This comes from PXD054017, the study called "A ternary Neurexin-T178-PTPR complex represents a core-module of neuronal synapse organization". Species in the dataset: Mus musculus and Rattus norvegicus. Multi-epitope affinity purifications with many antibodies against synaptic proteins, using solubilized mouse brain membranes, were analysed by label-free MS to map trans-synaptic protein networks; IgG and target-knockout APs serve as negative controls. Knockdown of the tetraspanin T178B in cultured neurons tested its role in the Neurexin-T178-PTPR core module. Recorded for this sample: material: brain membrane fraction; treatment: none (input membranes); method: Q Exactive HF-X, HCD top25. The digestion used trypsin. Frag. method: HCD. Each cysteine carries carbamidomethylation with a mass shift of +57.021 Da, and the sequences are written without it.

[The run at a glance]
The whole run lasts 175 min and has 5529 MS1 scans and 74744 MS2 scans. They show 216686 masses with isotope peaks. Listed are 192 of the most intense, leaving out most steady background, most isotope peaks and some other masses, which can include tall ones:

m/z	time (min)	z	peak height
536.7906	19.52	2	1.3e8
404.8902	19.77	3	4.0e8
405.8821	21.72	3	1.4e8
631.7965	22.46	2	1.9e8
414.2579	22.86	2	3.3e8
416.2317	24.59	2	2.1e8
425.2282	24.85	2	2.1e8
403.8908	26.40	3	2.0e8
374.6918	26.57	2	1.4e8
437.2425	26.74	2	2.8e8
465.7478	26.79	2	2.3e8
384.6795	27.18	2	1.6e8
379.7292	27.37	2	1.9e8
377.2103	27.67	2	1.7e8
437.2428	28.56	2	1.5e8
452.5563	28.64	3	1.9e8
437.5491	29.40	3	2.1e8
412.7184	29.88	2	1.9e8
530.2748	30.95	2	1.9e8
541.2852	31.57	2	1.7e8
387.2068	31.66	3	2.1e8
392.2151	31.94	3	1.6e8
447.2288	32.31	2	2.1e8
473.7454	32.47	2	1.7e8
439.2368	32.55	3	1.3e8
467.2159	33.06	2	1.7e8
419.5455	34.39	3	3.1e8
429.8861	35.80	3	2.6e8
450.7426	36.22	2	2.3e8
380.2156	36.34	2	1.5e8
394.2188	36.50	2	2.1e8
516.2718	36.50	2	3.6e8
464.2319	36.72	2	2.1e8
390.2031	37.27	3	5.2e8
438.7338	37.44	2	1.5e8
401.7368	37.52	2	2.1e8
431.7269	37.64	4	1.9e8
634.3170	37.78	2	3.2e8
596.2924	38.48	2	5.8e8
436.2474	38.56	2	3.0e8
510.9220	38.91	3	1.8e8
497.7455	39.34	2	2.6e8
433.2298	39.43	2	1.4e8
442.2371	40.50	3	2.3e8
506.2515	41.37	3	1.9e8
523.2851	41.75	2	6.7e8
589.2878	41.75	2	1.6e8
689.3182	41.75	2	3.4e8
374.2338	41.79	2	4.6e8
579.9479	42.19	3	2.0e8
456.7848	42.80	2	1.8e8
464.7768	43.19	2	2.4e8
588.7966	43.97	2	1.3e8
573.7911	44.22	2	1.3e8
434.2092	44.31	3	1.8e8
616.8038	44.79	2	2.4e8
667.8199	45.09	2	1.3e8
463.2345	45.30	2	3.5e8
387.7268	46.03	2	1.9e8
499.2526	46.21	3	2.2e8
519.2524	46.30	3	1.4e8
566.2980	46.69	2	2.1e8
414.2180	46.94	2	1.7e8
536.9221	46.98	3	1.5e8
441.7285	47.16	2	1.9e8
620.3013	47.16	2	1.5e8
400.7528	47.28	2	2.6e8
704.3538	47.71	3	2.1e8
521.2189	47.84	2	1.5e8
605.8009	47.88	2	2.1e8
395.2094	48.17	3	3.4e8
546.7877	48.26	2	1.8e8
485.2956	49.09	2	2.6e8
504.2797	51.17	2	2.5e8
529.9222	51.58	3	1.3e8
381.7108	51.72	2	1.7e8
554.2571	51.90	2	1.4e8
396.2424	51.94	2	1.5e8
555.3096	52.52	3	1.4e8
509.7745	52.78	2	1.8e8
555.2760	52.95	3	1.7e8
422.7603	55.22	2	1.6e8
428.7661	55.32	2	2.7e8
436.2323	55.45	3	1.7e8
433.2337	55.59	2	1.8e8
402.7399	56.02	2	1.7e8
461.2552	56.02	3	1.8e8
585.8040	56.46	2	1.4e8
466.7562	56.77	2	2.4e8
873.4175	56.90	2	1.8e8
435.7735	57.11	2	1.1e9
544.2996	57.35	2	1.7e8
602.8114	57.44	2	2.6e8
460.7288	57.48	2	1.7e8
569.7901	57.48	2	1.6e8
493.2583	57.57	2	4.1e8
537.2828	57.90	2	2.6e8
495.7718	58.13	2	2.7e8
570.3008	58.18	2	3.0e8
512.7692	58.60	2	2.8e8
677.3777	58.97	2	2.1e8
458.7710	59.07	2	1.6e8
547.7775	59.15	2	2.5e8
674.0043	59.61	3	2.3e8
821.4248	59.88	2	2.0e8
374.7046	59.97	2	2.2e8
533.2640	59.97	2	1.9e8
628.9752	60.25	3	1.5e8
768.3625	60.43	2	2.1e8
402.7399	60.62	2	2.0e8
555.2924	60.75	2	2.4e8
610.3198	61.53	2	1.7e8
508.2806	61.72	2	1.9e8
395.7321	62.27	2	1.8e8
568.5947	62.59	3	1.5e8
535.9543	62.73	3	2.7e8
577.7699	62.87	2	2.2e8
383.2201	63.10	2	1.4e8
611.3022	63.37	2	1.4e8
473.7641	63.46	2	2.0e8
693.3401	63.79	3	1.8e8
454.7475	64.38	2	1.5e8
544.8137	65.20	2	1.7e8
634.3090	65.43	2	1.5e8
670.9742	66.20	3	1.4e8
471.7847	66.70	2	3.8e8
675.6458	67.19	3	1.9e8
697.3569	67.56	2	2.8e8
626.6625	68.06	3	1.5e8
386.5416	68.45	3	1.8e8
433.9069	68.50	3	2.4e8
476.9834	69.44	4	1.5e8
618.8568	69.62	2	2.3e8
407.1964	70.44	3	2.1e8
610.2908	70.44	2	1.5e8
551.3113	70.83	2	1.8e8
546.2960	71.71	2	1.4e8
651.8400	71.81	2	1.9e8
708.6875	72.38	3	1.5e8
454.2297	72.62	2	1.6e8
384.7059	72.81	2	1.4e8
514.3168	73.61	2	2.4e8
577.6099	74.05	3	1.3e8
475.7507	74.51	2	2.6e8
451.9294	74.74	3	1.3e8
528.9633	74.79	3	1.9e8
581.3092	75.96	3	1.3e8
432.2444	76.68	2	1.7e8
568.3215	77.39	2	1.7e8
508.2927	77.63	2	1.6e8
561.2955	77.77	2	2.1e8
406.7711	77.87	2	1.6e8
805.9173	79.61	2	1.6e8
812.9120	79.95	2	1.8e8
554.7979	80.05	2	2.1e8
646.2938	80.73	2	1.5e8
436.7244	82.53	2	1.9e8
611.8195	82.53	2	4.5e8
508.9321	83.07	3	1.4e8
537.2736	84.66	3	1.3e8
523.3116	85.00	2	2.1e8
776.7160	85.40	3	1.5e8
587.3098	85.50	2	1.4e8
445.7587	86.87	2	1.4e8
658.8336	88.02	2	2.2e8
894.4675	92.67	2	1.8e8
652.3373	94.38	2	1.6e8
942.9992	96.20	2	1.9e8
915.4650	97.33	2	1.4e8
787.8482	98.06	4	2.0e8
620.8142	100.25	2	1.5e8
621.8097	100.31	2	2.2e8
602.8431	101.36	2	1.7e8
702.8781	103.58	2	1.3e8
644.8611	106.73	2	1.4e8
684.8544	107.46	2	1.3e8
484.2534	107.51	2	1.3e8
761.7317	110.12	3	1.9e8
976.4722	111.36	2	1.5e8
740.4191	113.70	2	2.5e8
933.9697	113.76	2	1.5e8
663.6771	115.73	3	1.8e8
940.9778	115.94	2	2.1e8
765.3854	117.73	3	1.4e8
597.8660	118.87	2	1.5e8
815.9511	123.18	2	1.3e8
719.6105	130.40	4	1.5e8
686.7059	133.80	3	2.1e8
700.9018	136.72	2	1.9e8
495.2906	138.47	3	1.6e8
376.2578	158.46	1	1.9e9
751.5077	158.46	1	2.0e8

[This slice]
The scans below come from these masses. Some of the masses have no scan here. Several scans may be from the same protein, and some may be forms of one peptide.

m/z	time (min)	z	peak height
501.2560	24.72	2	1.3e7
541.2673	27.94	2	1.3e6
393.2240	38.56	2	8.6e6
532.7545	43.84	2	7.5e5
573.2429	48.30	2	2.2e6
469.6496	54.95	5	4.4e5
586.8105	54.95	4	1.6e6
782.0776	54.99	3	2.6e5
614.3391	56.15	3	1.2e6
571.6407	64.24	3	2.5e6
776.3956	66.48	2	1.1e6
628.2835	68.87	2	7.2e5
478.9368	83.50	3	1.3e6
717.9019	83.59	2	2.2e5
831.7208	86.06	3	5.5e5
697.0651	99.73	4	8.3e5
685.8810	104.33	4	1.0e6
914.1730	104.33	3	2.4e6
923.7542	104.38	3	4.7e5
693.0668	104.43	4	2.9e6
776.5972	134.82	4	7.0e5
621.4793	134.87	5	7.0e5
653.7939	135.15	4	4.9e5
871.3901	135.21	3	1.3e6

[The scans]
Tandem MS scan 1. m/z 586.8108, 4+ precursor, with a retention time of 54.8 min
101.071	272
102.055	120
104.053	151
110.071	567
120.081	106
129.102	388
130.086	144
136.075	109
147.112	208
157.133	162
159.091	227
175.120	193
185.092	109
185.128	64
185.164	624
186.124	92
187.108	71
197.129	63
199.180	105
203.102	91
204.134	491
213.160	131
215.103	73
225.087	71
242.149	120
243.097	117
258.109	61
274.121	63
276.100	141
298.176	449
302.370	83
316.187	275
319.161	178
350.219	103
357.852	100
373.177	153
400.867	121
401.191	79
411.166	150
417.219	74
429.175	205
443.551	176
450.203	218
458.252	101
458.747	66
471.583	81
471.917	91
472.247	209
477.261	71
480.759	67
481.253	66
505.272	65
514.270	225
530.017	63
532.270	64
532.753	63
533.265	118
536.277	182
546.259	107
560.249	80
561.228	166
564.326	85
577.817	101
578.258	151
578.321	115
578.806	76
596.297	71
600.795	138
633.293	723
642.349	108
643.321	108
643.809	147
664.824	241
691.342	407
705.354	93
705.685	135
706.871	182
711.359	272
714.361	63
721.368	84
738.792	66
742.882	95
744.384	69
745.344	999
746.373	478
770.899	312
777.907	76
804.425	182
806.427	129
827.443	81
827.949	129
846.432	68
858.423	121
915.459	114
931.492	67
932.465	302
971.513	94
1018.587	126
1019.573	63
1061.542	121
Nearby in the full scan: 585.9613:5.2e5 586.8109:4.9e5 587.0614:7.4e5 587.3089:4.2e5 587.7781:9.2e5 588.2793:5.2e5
Suggested sequence: LVHSRPLSQHQEQILQMN[+0.9840]GK
Conf.: confident, 99%
Close rivals: none found
Source protein: Protein piccolo (Pclo, Q9QYX7)
Peak annotations:
185.164 a2
110.071 immonium H
204.134 y2
298.176 internal-PLS
691.342 y6
129.102 y1-H2O
770.899 b13^2
711.359 y18^3
101.071 immonium Q
514.270 b13^3
450.203 y4
147.112 y1
706.871 b12^2
804.425 y7
319.161 y3
561.228 y5-NH3
104.053 immonium M
578.258 y5
130.086 y1-NH3
213.160 b2
827.949 b14^2+i
1018.587 b9
102.055 immonium E
578.321 b10^2
915.459 y8-NH3
642.349 b11^2
350.219 b3
186.124 y2-H2O
471.917 b12^3+i
827.443 b14^2
471.583 b12^3
187.108 y2-NH3
744.384 y19^3
1019.573 b9+i
714.361 b18^3

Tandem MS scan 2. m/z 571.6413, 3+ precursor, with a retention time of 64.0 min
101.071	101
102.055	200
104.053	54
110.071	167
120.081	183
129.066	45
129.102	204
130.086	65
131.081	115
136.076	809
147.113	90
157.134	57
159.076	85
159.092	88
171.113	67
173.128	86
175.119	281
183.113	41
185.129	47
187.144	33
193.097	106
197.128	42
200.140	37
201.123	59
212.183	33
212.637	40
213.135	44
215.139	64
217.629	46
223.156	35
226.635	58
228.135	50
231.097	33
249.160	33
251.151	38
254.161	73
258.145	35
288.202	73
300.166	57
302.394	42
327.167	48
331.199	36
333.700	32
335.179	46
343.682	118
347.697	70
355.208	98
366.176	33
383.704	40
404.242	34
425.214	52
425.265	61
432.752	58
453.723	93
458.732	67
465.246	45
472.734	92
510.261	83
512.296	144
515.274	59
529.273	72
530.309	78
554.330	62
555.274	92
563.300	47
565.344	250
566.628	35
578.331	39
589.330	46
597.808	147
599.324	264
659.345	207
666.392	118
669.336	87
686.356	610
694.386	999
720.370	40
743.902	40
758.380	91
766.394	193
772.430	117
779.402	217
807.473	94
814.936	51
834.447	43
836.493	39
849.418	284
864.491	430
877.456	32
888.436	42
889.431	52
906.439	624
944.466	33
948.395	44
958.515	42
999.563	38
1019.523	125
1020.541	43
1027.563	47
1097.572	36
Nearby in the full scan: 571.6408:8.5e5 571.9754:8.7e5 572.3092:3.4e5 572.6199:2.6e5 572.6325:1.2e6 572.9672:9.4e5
Suggested sequence: RPTPLEIGYSSSHLR
Conf.: confident, 99%
Close rivals: none found
Source protein: Protein piccolo (Pclo, Q9QYX7)
Peak annotations:
694.386 b6
136.076 immonium Y
906.439 y8
686.356 y6
864.491 b8
849.418 y7
175.119 y1
599.324 y5
565.344 b5
102.055 immonium E
110.071 immonium H
512.296 y4
1019.523 y9
666.392 a6
343.682 y6^2
355.208 b3
807.473 b7
453.723 y8^2
669.336 y6-NH3
510.261 y9^2
288.202 y2
254.161 b2
347.697 b6^2
171.113 internal-IG
425.265 y3
432.752 b8^2
226.635 b4^2
300.166 y5^2
425.214 y7^2
1027.563 b9
217.629 b4-H2O^2
213.135 y3^2
1020.541 y9+i
888.436 y8-H2O
836.493 a8
999.563 a9
251.151 internal-HL
1097.572 b10-NH3
223.156 internal-HL-CO
404.242 b7^2

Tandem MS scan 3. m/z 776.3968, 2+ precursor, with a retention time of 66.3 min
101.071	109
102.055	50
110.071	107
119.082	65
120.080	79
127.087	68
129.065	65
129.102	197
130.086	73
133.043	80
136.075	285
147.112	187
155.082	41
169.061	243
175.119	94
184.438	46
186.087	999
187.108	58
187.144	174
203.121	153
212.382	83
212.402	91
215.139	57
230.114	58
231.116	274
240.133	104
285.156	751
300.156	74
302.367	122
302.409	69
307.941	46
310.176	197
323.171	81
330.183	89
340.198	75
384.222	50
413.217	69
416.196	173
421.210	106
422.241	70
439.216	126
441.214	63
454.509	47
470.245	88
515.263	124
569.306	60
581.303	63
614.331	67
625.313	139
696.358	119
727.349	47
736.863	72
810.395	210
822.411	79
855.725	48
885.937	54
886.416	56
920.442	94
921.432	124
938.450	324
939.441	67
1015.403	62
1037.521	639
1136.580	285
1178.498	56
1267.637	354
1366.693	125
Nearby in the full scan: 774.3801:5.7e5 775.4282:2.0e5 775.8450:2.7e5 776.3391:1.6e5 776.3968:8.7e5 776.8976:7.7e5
Suggested sequence: GQVMVVQNASVEYK
Conf.: confident, 99%
Close rivals: none found
Source protein: Protein piccolo (Pclo, Q9QYX7)
Peak annotations:
186.087 b2
285.156 b3
1037.521 y9
1267.637 y11
938.450 y8
136.075 immonium Y
1136.580 y10
231.116 internal-VM
169.061 b2-NH3
810.395 y7
129.102 y1-H2O
310.176 y2
147.112 y1
416.196 b4
203.121 internal-VM-CO
625.313 y5
439.216 y3
1366.693 y12
921.432 y8-NH3
515.263 b5
696.358 y6
101.071 immonium Q
421.210 y3-H2O
920.442 y8-H2O
330.183 internal-VMV
130.086 y1-NH3
413.217 internal-VQNA
614.331 b6
939.441 y8+i
187.108 internal-SV
102.055 immonium E

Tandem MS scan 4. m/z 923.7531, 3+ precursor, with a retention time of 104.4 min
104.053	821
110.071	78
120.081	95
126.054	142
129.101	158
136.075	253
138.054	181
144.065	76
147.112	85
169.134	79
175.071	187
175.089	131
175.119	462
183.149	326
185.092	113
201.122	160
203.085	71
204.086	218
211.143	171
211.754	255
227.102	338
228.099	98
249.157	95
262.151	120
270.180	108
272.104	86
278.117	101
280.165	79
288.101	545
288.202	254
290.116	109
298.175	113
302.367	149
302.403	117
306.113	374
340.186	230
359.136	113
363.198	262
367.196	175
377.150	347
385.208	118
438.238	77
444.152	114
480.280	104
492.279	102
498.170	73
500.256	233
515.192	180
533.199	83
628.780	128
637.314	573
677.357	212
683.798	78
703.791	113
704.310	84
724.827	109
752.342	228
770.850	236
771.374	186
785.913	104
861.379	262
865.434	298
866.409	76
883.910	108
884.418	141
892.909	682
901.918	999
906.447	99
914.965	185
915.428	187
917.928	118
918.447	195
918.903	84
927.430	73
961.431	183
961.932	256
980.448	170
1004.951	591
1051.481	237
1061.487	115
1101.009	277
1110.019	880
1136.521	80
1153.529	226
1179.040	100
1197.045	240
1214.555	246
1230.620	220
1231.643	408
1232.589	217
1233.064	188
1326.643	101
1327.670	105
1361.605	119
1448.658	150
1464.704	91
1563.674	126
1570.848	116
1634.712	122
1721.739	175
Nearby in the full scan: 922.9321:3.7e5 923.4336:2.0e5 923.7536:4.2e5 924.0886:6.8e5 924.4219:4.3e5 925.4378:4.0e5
Suggested sequence: SSMASSPISSISADSFYADIDHHTSR
Conf.: confident, 99%
Close rivals: none found
Source protein: Protein piccolo (Pclo, Q9QYX7)
Peak annotations:
1110.019 y20^2
104.053 immonium M
1004.951 y18^2
637.314 y5
288.101 b3-H2O
175.119 y1
306.113 b3
377.150 b4
183.149 internal-PI-CO
865.434 y7
1101.009 y20-H2O^2
861.379 y15^2
363.198 y3
961.932 y17^2+i
136.075 immonium Y
1214.555 y10
1197.045 y22^2
1051.481 y9
500.256 y4
752.342 y6
1153.529 y21^2
1232.589 y23^2
175.071 b2
961.431 y17^2
1721.739 y15
211.143 internal-PI
980.448 y8
201.122 internal-IS
1448.658 y12
175.089 internal-MA-CO
1563.674 y13
1634.712 y14
262.151 y2
1361.605 y11
917.928 y16^2
385.208 internal-SSPI
1061.487 y19^2
185.092 internal-SP
298.175 internal-SPI
359.136 b4-H2O
724.827 y12^2
290.116 internal-SMA
278.117 a3
120.081 immonium F
272.104 internal-SMA-H2O
533.199 b6-H2O
280.165 internal-SPI-H2O
110.071 immonium H
203.085 internal-MA

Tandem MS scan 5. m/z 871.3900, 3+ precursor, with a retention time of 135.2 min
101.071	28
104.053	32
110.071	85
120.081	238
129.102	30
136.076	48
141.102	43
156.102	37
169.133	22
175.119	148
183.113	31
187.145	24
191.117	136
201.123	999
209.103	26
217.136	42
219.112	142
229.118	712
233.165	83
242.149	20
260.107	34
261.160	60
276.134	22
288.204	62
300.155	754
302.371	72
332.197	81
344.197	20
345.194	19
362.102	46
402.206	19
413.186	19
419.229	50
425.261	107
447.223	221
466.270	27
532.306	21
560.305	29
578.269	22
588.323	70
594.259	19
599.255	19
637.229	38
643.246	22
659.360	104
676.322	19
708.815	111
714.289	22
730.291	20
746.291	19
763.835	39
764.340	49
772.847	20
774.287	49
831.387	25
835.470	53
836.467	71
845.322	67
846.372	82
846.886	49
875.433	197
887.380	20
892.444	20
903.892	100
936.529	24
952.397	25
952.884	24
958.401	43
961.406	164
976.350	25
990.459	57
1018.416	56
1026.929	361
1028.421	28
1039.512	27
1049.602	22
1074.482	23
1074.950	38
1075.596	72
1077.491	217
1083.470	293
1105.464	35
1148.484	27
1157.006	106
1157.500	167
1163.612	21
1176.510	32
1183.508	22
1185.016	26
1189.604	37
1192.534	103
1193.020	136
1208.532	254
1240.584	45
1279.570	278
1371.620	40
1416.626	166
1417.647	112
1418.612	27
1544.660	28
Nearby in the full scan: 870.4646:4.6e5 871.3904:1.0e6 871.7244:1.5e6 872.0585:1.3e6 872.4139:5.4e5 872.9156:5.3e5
Suggested sequence: DIAFIMDDFQHAMSDSEAYHLR
Conf.: confident, 99%
Close rivals: none found
Source protein: Protein piccolo (Pclo, Q9QYX7)
Peak annotations:
201.123 a2
300.155 b3
229.118 b2
1026.929 y17^2
1083.470 y18^2
1279.570 y11
1208.532 y10
120.081 immonium F
447.223 b4
1077.491 y9
875.433 y7
1157.500 y19^2+i
1416.626 y12
961.406 y16^2
175.119 y1
219.112 internal-AF
191.117 internal-AF-CO
1417.647 y12+i
708.815 y12^2
425.261 y3
1157.006 y19^2
659.360 y5
903.892 y15^2
110.071 immonium H
233.165 internal-FI-CO
846.372 y14^2
332.197 internal-IAF
588.323 y4
288.204 y2
261.160 internal-FI
990.459 y8
1018.416 y17-NH3^2
419.229 a4
846.886 y14^2+i
764.340 y13-NH3^2
136.076 immonium Y
362.102 internal-MDD
763.835 y13-H2O^2
1074.950 y18-NH3^2
104.053 immonium M
560.305 b5
101.071 immonium Q
1148.484 y19-NH3^2
209.103 internal-HA
952.397 y16-H2O^2
952.884 y16-NH3^2
276.134 internal-FQ
1183.508 y20-H2O^2
532.306 a5
772.847 y13^2
413.186 internal-FQH

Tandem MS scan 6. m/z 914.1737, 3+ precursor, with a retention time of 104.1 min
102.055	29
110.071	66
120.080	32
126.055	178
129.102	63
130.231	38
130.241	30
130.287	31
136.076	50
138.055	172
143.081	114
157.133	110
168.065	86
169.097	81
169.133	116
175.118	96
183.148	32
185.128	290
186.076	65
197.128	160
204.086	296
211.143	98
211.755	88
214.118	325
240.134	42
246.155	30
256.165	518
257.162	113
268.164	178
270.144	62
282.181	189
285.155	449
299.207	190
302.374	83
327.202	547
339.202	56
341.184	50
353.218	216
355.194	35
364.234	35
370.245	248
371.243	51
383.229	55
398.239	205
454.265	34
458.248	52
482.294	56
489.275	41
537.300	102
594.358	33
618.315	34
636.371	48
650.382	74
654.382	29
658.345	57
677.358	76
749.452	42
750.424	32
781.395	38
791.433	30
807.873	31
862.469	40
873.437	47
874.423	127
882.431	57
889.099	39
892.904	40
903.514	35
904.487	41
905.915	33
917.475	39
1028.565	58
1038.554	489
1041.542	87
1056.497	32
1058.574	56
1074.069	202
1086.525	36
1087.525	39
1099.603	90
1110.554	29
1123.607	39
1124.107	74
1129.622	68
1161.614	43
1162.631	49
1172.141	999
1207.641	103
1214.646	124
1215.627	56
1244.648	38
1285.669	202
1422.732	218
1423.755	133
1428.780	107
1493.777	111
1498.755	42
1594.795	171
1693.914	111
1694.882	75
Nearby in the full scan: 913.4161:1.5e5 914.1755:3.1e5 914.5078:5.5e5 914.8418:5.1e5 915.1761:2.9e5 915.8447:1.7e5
Suggested sequence: LAAAAPVAPTAIVTAHADAIPTVEATAAR
Conf.: confident, 99%
Close rivals: none found
Source protein: Protein piccolo (Pclo, Q9QYX7)
Peak annotations:
1172.141 y24^2
327.202 b4
256.165 b3
1038.554 y21^2
285.155 internal-AAAA
214.118 internal-AAA
185.128 b2
370.245 a5
1422.732 y14
398.239 b5
1074.069 y22^2
1285.669 y13
299.207 a4
282.181 internal-AIP
268.164 internal-APV
1594.795 y16
197.128 internal-PV
1423.755 y14+i
1214.646 y12
169.133 internal-PV-CO
143.081 internal-AA
1493.777 y15
157.133 a2
1207.641 y25^2
537.300 internal-PVAPTA
211.143 internal-IP
175.118 y1
1099.603 y11
169.097 internal-AP
1124.107 y23^2+i
110.071 immonium H
270.144 internal-APT
1028.565 y10
339.202 internal-AAPV
482.294 internal-PTAIV
383.229 internal-PTAI
458.248 y9^2
371.243 a5+i
341.184 internal-APTA
240.134 internal-AAP
489.275 y5
1123.607 y23^2
618.315 y6
594.358 b7
183.148 internal-IP-CO
246.155 y2
102.055 immonium E

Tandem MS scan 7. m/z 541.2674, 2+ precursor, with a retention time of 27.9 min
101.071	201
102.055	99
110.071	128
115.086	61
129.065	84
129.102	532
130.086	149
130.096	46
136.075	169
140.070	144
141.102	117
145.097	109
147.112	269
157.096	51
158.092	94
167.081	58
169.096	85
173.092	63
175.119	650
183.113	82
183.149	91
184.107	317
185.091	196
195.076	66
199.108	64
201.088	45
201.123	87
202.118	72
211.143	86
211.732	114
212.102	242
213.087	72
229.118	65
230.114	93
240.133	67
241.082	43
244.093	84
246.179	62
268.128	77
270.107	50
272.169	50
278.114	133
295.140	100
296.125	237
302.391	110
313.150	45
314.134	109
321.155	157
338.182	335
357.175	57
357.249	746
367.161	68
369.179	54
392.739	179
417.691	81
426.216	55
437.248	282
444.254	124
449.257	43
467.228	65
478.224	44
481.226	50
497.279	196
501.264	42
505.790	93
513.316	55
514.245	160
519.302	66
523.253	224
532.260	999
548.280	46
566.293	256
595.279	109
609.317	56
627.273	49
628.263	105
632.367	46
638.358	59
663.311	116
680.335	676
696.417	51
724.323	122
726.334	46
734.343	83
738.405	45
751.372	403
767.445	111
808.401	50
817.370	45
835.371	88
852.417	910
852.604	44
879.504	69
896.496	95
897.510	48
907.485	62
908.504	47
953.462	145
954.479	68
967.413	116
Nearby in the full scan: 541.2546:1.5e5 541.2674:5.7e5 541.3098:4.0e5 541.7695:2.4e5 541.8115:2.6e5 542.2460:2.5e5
Suggested sequence: QTTANEVYR
Conf.: confident, 99%
Close rivals: none found
Source protein: Protein piccolo (Pclo, Q9QYX7)
Peak annotations:
532.260 precursor-H2O^2
852.417 y7
680.335 y5
175.119 y1
751.372 y6
338.182 y2
437.248 y3
566.293 y4
212.102 b2-H2O
101.071 a1
136.075 immonium Y
321.155 y2-NH3
953.462 y8
663.311 y5-NH3
314.134 b3-NH3
145.097 internal-TA-CO
628.263 b6-NH3
102.055 immonium E
158.092 y1-NH3
230.114 b2
244.093 internal-NE
734.343 y6-NH3
202.118 a2
213.087 b2-NH3
954.479 y8+i
173.092 internal-TA
627.273 b6-H2O
726.334 b7-H2O
548.280 y4-H2O
313.150 b3-H2O
Probably mixed in: LDQEQEYR, charge 2, m/z 540.75; its peaks: b2 229.118, b3 357.175, y3 467.228, y4 595.279, y5 724.323, y7 967.413

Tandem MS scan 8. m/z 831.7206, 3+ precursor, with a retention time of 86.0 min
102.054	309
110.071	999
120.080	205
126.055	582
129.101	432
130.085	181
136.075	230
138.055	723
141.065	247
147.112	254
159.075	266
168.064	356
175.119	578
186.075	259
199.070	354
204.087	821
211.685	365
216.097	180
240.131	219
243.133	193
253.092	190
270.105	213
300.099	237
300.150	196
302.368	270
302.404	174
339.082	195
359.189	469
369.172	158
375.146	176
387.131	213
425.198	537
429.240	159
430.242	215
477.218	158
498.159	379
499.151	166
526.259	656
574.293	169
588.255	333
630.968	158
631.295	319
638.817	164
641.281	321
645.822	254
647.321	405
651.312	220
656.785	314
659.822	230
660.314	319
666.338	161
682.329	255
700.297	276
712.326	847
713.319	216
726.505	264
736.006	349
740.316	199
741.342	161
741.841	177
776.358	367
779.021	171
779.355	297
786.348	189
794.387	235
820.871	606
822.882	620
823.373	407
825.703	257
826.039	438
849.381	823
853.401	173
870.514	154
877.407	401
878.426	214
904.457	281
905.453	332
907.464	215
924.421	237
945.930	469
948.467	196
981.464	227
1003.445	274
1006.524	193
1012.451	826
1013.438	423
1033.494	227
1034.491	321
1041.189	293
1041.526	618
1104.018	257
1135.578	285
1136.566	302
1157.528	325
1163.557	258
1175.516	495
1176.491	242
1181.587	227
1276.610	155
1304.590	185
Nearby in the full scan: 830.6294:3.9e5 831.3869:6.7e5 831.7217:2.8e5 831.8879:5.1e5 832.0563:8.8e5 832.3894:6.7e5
Suggested sequence: GTESLDHLAGLSHYYHADTSYR
Conf.: confident, 99%
Close rivals: none found
Source protein: Protein piccolo (Pclo, Q9QYX7)
Peak annotations:
110.071 immonium H
712.326 y6
1012.451 y8
849.381 y7
526.259 y4
822.882 b15^2
820.871 y14^2
175.119 y1
425.198 y3
1175.516 y9
945.930 y16^2
826.039 precursor-NH3^3
1013.438 y8+i
823.373 b15^2+i
877.407 y15^2
776.358 y13-H2O^2
736.006 y19^3
588.255 y9^2
1157.528 y9-H2O
641.281 y5
660.314 b13^2+i
656.785 y10^2
102.054 immonium E
779.355 y20^3+i
700.297 y11^2
1003.445 y17^2
159.075 b2
1163.557 b12-H2O
825.703 precursor-H2O^3
141.065 b2-H2O
924.421 b9
136.075 immonium Y
659.822 b13^2
1181.587 b12
981.464 b10
713.319 y6+i
270.105 b3-H2O
740.316 b7
253.092 internal-DH
741.841 b14^2+i
375.146 b4
853.401 b8
779.021 y20^3
741.342 b14^2

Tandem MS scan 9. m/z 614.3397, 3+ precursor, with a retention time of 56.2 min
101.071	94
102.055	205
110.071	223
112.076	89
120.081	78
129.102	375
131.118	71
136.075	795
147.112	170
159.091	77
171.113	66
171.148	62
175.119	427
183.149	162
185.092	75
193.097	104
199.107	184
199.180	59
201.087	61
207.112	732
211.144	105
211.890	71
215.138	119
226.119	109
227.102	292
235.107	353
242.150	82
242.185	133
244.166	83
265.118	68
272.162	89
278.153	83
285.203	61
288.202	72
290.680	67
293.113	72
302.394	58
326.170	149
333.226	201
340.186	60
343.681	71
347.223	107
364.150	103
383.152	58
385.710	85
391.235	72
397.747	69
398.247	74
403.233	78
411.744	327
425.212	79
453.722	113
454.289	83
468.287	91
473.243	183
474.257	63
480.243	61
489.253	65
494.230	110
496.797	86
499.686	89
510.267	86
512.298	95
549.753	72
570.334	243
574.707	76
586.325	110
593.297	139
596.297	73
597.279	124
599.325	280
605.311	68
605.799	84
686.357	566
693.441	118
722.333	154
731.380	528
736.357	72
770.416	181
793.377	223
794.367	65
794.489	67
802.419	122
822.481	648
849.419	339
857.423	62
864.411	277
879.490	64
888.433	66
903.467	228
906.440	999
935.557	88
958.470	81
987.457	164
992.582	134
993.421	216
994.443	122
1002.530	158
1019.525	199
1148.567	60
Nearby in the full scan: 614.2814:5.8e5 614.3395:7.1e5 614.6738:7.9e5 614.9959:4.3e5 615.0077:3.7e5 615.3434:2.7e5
Relative to scan 2, the neutral mass is about 128.10 Da heavier. Recurring here: that scan's y6, y6^2, y7, y7^2, y8, y8^2, y9 and y9^2. Shifted by that mass, divided by the ion's charge: that scan's b4^2 to 290.680 (b5^2 here), b5 to 693.441 (b6 here), b6 to 822.481 (b7 here), b6^2 to 411.744 (b7^2 here), b7 to 935.557 (b8 here).
Suggested sequence: KRPTPLEIGYSSSHLR
Conf.: confident, 99%
Close rivals: none found
Source protein: Protein piccolo (Pclo, Q9QYX7)
Peak annotations:
906.440 y8
136.075 immonium Y
822.481 b7
686.357 y6
175.119 y1
849.419 y7
411.744 b7^2
599.325 y5
110.071 immonium H
102.055 immonium E
1019.525 y9
199.107 internal-PT
183.149 internal-PL-CO
992.582 b9
693.441 b6
453.722 y8^2
347.223 b6^2
211.144 internal-PL
468.287 b8^2
935.557 b8
510.267 y9^2
496.797 b9^2
425.212 y7^2
403.233 b7-NH3^2
288.202 y2
343.681 y6^2
794.489 a7
290.680 b5^2
888.433 y8-H2O
171.113 internal-IG
285.203 b2
340.186 internal-PLE
1148.567 y10

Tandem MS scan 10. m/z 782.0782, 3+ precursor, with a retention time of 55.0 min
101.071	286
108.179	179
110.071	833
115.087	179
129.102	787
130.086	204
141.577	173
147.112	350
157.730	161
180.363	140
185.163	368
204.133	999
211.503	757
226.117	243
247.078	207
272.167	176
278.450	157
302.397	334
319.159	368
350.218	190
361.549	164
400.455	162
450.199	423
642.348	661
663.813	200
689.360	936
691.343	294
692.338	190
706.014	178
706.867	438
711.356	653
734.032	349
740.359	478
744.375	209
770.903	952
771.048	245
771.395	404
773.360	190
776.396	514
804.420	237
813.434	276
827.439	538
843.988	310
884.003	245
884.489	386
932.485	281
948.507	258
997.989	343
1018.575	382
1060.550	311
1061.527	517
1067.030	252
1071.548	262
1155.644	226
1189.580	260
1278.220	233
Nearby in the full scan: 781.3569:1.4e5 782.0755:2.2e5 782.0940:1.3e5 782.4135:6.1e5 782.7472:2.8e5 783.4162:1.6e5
Same neutral mass as scan 1, in a different charge state and at about the same time. The peaks in common include that scan's y1, y2, y3, y4, y6, y7, y18^3 and y19^3.
Suggested sequence: LVHSRPLSQHQEQILQMN[+0.9840]GK
Conf.: confident, 98%
Close rivals: none found
Source protein: Protein piccolo (Pclo, Q9QYX7)
Peak annotations:
204.133 y2
770.903 b13^2
110.071 immonium H
129.102 y1-H2O
642.348 b11^2
711.356 y18^3
827.439 b14^2
1061.527 y9
776.396 precursor-NH3^3
706.867 b12^2
450.199 y4
771.395 b13^2+i
1018.575 b9
319.159 y3
185.163 a2
147.112 y1
997.989 y17^2
691.343 y6
101.071 immonium Q
932.485 y8
1189.580 y10
804.420 y7
1155.644 b10
744.375 y19^3
247.078 internal-MN[+0.9840]
130.086 y1-NH3
663.813 y11^2
350.218 b3
692.338 y6+i

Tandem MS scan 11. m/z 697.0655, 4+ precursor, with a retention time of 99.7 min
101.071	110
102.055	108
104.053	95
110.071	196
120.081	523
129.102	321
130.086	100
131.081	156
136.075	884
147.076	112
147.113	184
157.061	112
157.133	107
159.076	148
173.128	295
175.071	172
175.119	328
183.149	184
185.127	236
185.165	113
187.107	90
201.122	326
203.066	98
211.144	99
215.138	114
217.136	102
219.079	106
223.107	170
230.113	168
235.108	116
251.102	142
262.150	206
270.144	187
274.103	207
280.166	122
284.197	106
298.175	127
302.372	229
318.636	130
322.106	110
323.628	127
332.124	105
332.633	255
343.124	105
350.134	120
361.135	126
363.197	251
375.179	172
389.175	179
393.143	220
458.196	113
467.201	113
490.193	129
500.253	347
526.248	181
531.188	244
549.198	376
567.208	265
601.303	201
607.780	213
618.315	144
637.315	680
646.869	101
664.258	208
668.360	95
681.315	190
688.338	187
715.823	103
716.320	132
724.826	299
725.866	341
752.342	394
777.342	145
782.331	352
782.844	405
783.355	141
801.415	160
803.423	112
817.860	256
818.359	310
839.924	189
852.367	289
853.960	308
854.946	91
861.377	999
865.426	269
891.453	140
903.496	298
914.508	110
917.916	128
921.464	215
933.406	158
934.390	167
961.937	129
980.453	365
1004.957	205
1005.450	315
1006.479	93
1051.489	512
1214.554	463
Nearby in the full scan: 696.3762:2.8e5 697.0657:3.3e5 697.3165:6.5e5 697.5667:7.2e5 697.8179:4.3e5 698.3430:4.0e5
Relative to scan 4, this peptide measures about 16.00 Da heavier. Shared peaks include scan 4's y7, y8, y9, y10, y12^2, y15^2, y16^2 and y18^2. Shifted by that mass: that scan's b3 to 322.106, b4 to 393.143.
Suggested sequence: SSM[+15.9949]ASSPISSISADSFYADIDHHTSR
Conf.: confident, 99%
Close rivals: none found
Source protein: Protein piccolo (Pclo, Q9QYX7)
Peak annotations:
861.377 y15^2
136.075 immonium Y
637.315 y5
120.081 immonium F
1051.489 y9
1214.554 y10
752.342 y6
549.198 b6-H2O
980.453 y8
500.253 y4
175.119 y1
201.122 internal-IS
1005.450 y18^2+i
818.359 y14^2+i
724.826 y12^2
173.128 internal-IS-CO
852.367 y15-H2O^2
865.426 y7
567.208 b6
817.860 y14^2
363.197 y3
393.143 b4
607.780 y10^2
664.258 b7
274.103 internal-SAD
262.150 y2
1004.957 y18^2
110.071 immonium H
681.315 y11^2
183.149 internal-PI-CO
526.248 y9^2
175.071 b2
131.081 internal-AS-CO
159.076 internal-AS
777.342 b8
716.320 y12-NH3^2
917.916 y16^2
298.175 internal-SPI
361.135 internal-SADS
280.166 internal-SPI-H2O
350.134 internal-DSF
235.108 internal-SF
157.061 b2-H2O
147.076 a2
322.106 b3
219.079 internal-M[+15.9949]A
332.124 internal-DSF-H2O
715.823 y12-H2O^2
211.144 internal-PI
203.066 internal-DS
104.053 immonium M

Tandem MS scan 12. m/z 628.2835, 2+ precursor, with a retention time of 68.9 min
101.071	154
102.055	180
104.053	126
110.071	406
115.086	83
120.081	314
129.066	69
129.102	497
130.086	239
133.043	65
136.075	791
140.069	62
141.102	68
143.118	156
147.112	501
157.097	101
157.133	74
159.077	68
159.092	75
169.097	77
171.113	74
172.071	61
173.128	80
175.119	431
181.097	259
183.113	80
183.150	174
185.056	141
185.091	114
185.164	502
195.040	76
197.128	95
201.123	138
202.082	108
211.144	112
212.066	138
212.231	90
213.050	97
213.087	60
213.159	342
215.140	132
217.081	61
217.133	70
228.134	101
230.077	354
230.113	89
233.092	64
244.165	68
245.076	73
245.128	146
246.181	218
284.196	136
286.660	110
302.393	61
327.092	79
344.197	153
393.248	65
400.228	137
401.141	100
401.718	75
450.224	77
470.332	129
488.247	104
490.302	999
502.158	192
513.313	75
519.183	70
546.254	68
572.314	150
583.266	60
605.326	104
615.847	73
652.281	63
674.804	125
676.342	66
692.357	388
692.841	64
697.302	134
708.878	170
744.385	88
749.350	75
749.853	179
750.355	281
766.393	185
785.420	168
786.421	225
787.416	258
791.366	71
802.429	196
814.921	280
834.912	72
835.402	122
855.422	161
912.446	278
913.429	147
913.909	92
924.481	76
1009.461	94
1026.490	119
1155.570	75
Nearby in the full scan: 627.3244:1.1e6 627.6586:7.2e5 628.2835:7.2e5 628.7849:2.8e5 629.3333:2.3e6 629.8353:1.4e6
Suggested sequence: DNNGYSDPFVK
Conf.: confident, 99%
Close rivals: none found
Source protein: Protein piccolo (Pclo, Q9QYX7)
Peak annotations:
490.302 y4
136.075 immonium Y
147.112 y1
129.102 y1-H2O
692.357 y6
230.077 b2
120.081 immonium F
912.446 y8
130.086 y1-NH3
246.181 y2
855.422 y7
344.197 internal-PFV
212.066 b2-H2O
1026.490 y9
202.082 a2
605.326 y5
401.141 b4
213.050 b2-NH3
1009.461 y9-NH3
327.092 b3-NH3
393.248 y3

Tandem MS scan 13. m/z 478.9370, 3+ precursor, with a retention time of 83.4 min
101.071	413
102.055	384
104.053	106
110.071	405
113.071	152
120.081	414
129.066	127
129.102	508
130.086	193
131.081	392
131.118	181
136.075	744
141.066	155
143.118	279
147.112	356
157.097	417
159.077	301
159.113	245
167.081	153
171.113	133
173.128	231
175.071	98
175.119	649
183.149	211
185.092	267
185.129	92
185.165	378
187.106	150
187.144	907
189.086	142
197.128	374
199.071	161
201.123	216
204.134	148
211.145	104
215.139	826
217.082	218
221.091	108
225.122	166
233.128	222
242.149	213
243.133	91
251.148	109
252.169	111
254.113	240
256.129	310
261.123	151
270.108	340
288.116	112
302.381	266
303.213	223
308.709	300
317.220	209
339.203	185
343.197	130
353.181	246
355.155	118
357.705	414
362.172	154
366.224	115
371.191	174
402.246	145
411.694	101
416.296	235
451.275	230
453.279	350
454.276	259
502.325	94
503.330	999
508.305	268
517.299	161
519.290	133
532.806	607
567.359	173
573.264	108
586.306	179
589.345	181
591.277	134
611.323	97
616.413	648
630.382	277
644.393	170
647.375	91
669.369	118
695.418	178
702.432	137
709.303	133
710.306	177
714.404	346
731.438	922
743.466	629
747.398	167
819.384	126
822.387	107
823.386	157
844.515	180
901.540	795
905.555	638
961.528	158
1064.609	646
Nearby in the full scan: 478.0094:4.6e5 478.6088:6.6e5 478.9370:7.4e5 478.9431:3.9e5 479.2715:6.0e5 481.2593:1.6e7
Suggested sequence: PSSVYGLDLSIKR
Conf.: confident, 99%
Close rivals: none found
Source protein: Protein piccolo (Pclo, Q9QYX7)
Peak annotations:
503.330 y4
731.438 y6
901.540 y8
136.075 immonium Y
175.119 y1
616.413 y5
1064.609 y9
532.806 y9^2
157.097 a2
357.705 y6-NH3^2
714.404 y6-NH3
308.709 y5^2
185.092 b2
353.181 b4-H2O
254.113 b3-H2O
416.296 y3
451.275 y8^2
303.213 y2
844.515 y7
371.191 b4
167.081 b2-H2O
591.277 b6
343.197 a4
819.384 b8
669.369 y12^2
366.224 y6^2
252.169 y4^2
573.264 b6-H2O

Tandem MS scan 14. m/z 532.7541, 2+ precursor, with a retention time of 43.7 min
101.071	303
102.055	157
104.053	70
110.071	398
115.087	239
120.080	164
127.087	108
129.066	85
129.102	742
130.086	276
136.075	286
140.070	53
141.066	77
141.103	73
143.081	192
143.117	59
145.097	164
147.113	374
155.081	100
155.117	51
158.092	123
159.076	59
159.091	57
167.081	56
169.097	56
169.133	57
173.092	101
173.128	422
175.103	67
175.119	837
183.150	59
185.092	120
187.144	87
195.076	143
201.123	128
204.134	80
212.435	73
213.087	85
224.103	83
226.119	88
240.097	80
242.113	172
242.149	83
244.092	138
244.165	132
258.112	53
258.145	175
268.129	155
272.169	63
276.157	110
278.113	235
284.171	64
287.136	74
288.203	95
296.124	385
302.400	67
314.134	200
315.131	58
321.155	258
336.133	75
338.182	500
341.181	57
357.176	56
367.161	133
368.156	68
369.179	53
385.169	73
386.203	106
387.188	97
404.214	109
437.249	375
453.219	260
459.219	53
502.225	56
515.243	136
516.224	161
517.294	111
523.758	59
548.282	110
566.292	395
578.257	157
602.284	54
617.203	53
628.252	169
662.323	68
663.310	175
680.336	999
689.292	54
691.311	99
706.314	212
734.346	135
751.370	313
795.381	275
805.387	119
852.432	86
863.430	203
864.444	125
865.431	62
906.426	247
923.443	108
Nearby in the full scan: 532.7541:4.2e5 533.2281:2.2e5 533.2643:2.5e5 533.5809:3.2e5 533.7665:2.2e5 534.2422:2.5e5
Against scan 7, the neutral mass is about 17.03 Da lighter. The peaks in common include scan 7's y1, y2, y3, y4, y5 and y6. Moved by the same mass: scan 7's b2 to 213.087.
Suggested sequence: [-17.0265]-QTTANEVYR
Conf.: confident, 99%
Close rivals: none found
Source protein: Protein piccolo (Pclo, Q9QYX7)
Peak annotations:
680.336 y5
175.119 y1
338.182 y2
566.292 y4
296.124 b3-H2O
437.249 y3
751.370 y6
101.071 immonium Q
136.075 immonium Y
321.155 y2-NH3
314.134 b3
663.310 y5-NH3
628.252 b6
102.055 immonium E
195.076 b2-H2O
734.346 y6-NH3
367.161 b4-H2O
158.092 y1-NH3
185.092 a2
548.282 y4-H2O
213.087 b2
287.136 internal-TAN
385.169 b4
662.323 y5-H2O
315.131 internal-ANE
357.176 a4

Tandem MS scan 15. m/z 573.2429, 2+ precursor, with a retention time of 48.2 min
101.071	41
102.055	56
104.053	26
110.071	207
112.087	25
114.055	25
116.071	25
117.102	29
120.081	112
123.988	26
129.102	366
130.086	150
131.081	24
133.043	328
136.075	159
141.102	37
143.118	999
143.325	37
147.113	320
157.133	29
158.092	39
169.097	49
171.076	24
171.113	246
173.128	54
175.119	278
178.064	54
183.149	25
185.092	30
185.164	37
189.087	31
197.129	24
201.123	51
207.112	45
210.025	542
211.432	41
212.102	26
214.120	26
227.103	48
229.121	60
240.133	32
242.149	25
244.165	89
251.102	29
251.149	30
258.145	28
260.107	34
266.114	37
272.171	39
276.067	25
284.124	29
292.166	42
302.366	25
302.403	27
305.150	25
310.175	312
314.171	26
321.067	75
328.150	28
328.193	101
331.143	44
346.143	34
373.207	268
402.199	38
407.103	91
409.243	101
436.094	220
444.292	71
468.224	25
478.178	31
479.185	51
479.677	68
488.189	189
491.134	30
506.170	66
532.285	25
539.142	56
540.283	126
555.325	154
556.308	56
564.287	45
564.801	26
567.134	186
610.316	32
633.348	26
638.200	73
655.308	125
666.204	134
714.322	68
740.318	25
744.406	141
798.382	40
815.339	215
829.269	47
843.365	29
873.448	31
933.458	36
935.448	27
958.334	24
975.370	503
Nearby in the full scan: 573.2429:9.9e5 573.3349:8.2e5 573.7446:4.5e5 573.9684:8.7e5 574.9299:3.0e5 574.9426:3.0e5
Suggested sequence: AVCCDMVYK
Conf.: confident, 99%
Close rivals: none found
Source protein: Protein piccolo (Pclo, Q9QYX7)
Peak annotations:
143.118 a2
975.370 y7
129.102 y1-H2O
133.043 immonium C(cam)
147.113 y1
310.175 y2
171.113 b2
436.094 internal-CCD
815.339 y6
488.189 y7^2
567.134 internal-CCDM
136.075 immonium Y
130.086 y1-NH3
540.283 y4
655.308 y5
409.243 y3
407.103 internal-CDM
479.677 y7-NH3^2
506.170 internal-CDMV
479.185 y7-H2O^2
331.143 b3
292.166 y2-H2O
346.143 internal-DMV
104.053 immonium M

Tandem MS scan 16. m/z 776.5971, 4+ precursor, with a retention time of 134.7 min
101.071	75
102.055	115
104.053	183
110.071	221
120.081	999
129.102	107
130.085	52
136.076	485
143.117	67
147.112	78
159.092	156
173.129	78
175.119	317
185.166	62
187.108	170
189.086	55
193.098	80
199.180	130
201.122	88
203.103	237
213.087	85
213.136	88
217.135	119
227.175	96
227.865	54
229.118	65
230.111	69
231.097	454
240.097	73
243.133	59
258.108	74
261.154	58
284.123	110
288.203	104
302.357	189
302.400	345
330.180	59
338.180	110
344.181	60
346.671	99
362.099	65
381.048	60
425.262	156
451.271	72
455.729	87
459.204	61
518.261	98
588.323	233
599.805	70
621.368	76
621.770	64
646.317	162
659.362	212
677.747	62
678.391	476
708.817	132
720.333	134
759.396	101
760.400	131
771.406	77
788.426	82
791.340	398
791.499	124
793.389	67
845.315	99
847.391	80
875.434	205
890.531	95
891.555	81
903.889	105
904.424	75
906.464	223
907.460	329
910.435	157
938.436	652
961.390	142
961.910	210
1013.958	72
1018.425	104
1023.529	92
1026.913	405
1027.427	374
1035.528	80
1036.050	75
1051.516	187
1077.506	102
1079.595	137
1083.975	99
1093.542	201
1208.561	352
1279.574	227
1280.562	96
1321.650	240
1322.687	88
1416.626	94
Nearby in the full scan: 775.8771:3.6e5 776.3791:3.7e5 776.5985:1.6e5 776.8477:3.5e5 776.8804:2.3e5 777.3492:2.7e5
Relative to scan 5, the neutral mass is about 491.21 Da heavier. The peaks in common include that scan's y7, y9, y11, y12, y12^2, y15^2, y16^2 and y17^2. Shifted by that mass: that scan's b2 to 720.333 (b6 here), b4 to 938.436 (b8 here), b5 to 1051.516 (b9 here).
Suggested sequence: GYDRDIAFIMDDFQHAMSDSEAYHLR
Conf.: confident, 99%
Close rivals: none found
Source protein: Protein piccolo (Pclo, Q9QYX7)
Peak annotations:
120.081 immonium F
938.436 b8
136.076 immonium Y
1026.913 y17^2
1027.427 y17^2+i
1208.561 y10
175.119 y1
588.323 y4
1279.574 y11
110.071 immonium H
659.362 y5
875.434 y7
1051.516 b9
104.053 immonium M
910.435 a8
425.262 y3
961.390 y16^2
720.333 b6
708.817 y12^2
102.055 immonium E
903.889 y15^2
288.203 y2
1018.425 y17-NH3^2
1077.506 y9
1280.562 b11-NH3
1416.626 y12
1023.529 a9
213.136 y3^2
201.122 internal-DI-CO
193.098 a2
101.071 immonium Q
1013.958 b17^2
362.099 internal-MDD
229.118 internal-DI
330.180 y5^2
Probably mixed in: TELDWFLQDLDR, charge 2, m/z 775.88; its peaks: b2 231.097, b3 344.181, b4 459.204, y4 518.261, y5 646.317, y6 759.396, y7 906.464

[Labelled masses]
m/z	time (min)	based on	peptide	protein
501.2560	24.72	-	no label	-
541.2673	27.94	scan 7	QTTANEVYR	Pclo
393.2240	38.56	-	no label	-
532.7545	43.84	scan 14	[-17.0265]-QTTANEVYR	Pclo
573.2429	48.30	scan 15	AVCCDMVYK	Pclo
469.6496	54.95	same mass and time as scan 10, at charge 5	LVHSRPLSQHQEQILQMN[+0.9840]GK	Pclo
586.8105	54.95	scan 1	LVHSRPLSQHQEQILQMN[+0.9840]GK	Pclo
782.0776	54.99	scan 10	LVHSRPLSQHQEQILQMN[+0.9840]GK	Pclo
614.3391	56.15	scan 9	KRPTPLEIGYSSSHLR	Pclo
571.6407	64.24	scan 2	RPTPLEIGYSSSHLR	Pclo
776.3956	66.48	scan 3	GQVMVVQNASVEYK	Pclo
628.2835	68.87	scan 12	DNNGYSDPFVK	Pclo
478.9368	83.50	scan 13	PSSVYGLDLSIKR	Pclo
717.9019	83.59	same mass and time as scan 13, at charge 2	PSSVYGLDLSIKR	Pclo
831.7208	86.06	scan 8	GTESLDHLAGLSHYYHADTSYR	Pclo
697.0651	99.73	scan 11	SSM[+15.9949]ASSPISSISADSFYADIDHHTSR	Pclo
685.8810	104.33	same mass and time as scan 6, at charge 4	LAAAAPVAPTAIVTAHADAIPTVEATAAR	Pclo
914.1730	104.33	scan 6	LAAAAPVAPTAIVTAHADAIPTVEATAAR	Pclo
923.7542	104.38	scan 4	SSMASSPISSISADSFYADIDHHTSR	Pclo
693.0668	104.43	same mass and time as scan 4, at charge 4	SSMASSPISSISADSFYADIDHHTSR	Pclo
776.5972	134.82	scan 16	GYDRDIAFIMDDFQHAMSDSEAYHLR	Pclo
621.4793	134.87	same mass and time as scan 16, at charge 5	GYDRDIAFIMDDFQHAMSDSEAYHLR	Pclo
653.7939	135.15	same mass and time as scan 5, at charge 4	DIAFIMDDFQHAMSDSEAYHLR	Pclo
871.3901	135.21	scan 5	DIAFIMDDFQHAMSDSEAYHLR	Pclo

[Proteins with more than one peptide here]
- Scans 1, 2, 3, 4, 5, 6, 7, 8, 9, 10, 11, 12, 13, 14, 15 and 16: 13 peptides of Protein piccolo (Pclo, Q9QYX7). These scans cover residues 2373-2401, 2685-2693, 2867-2875, 3520-3535, 3947-3972, 4063-4084, 4223-4235, 4341-4366, 4395-4414, 4651-4661 and 4669-4682 of its 5068 residues.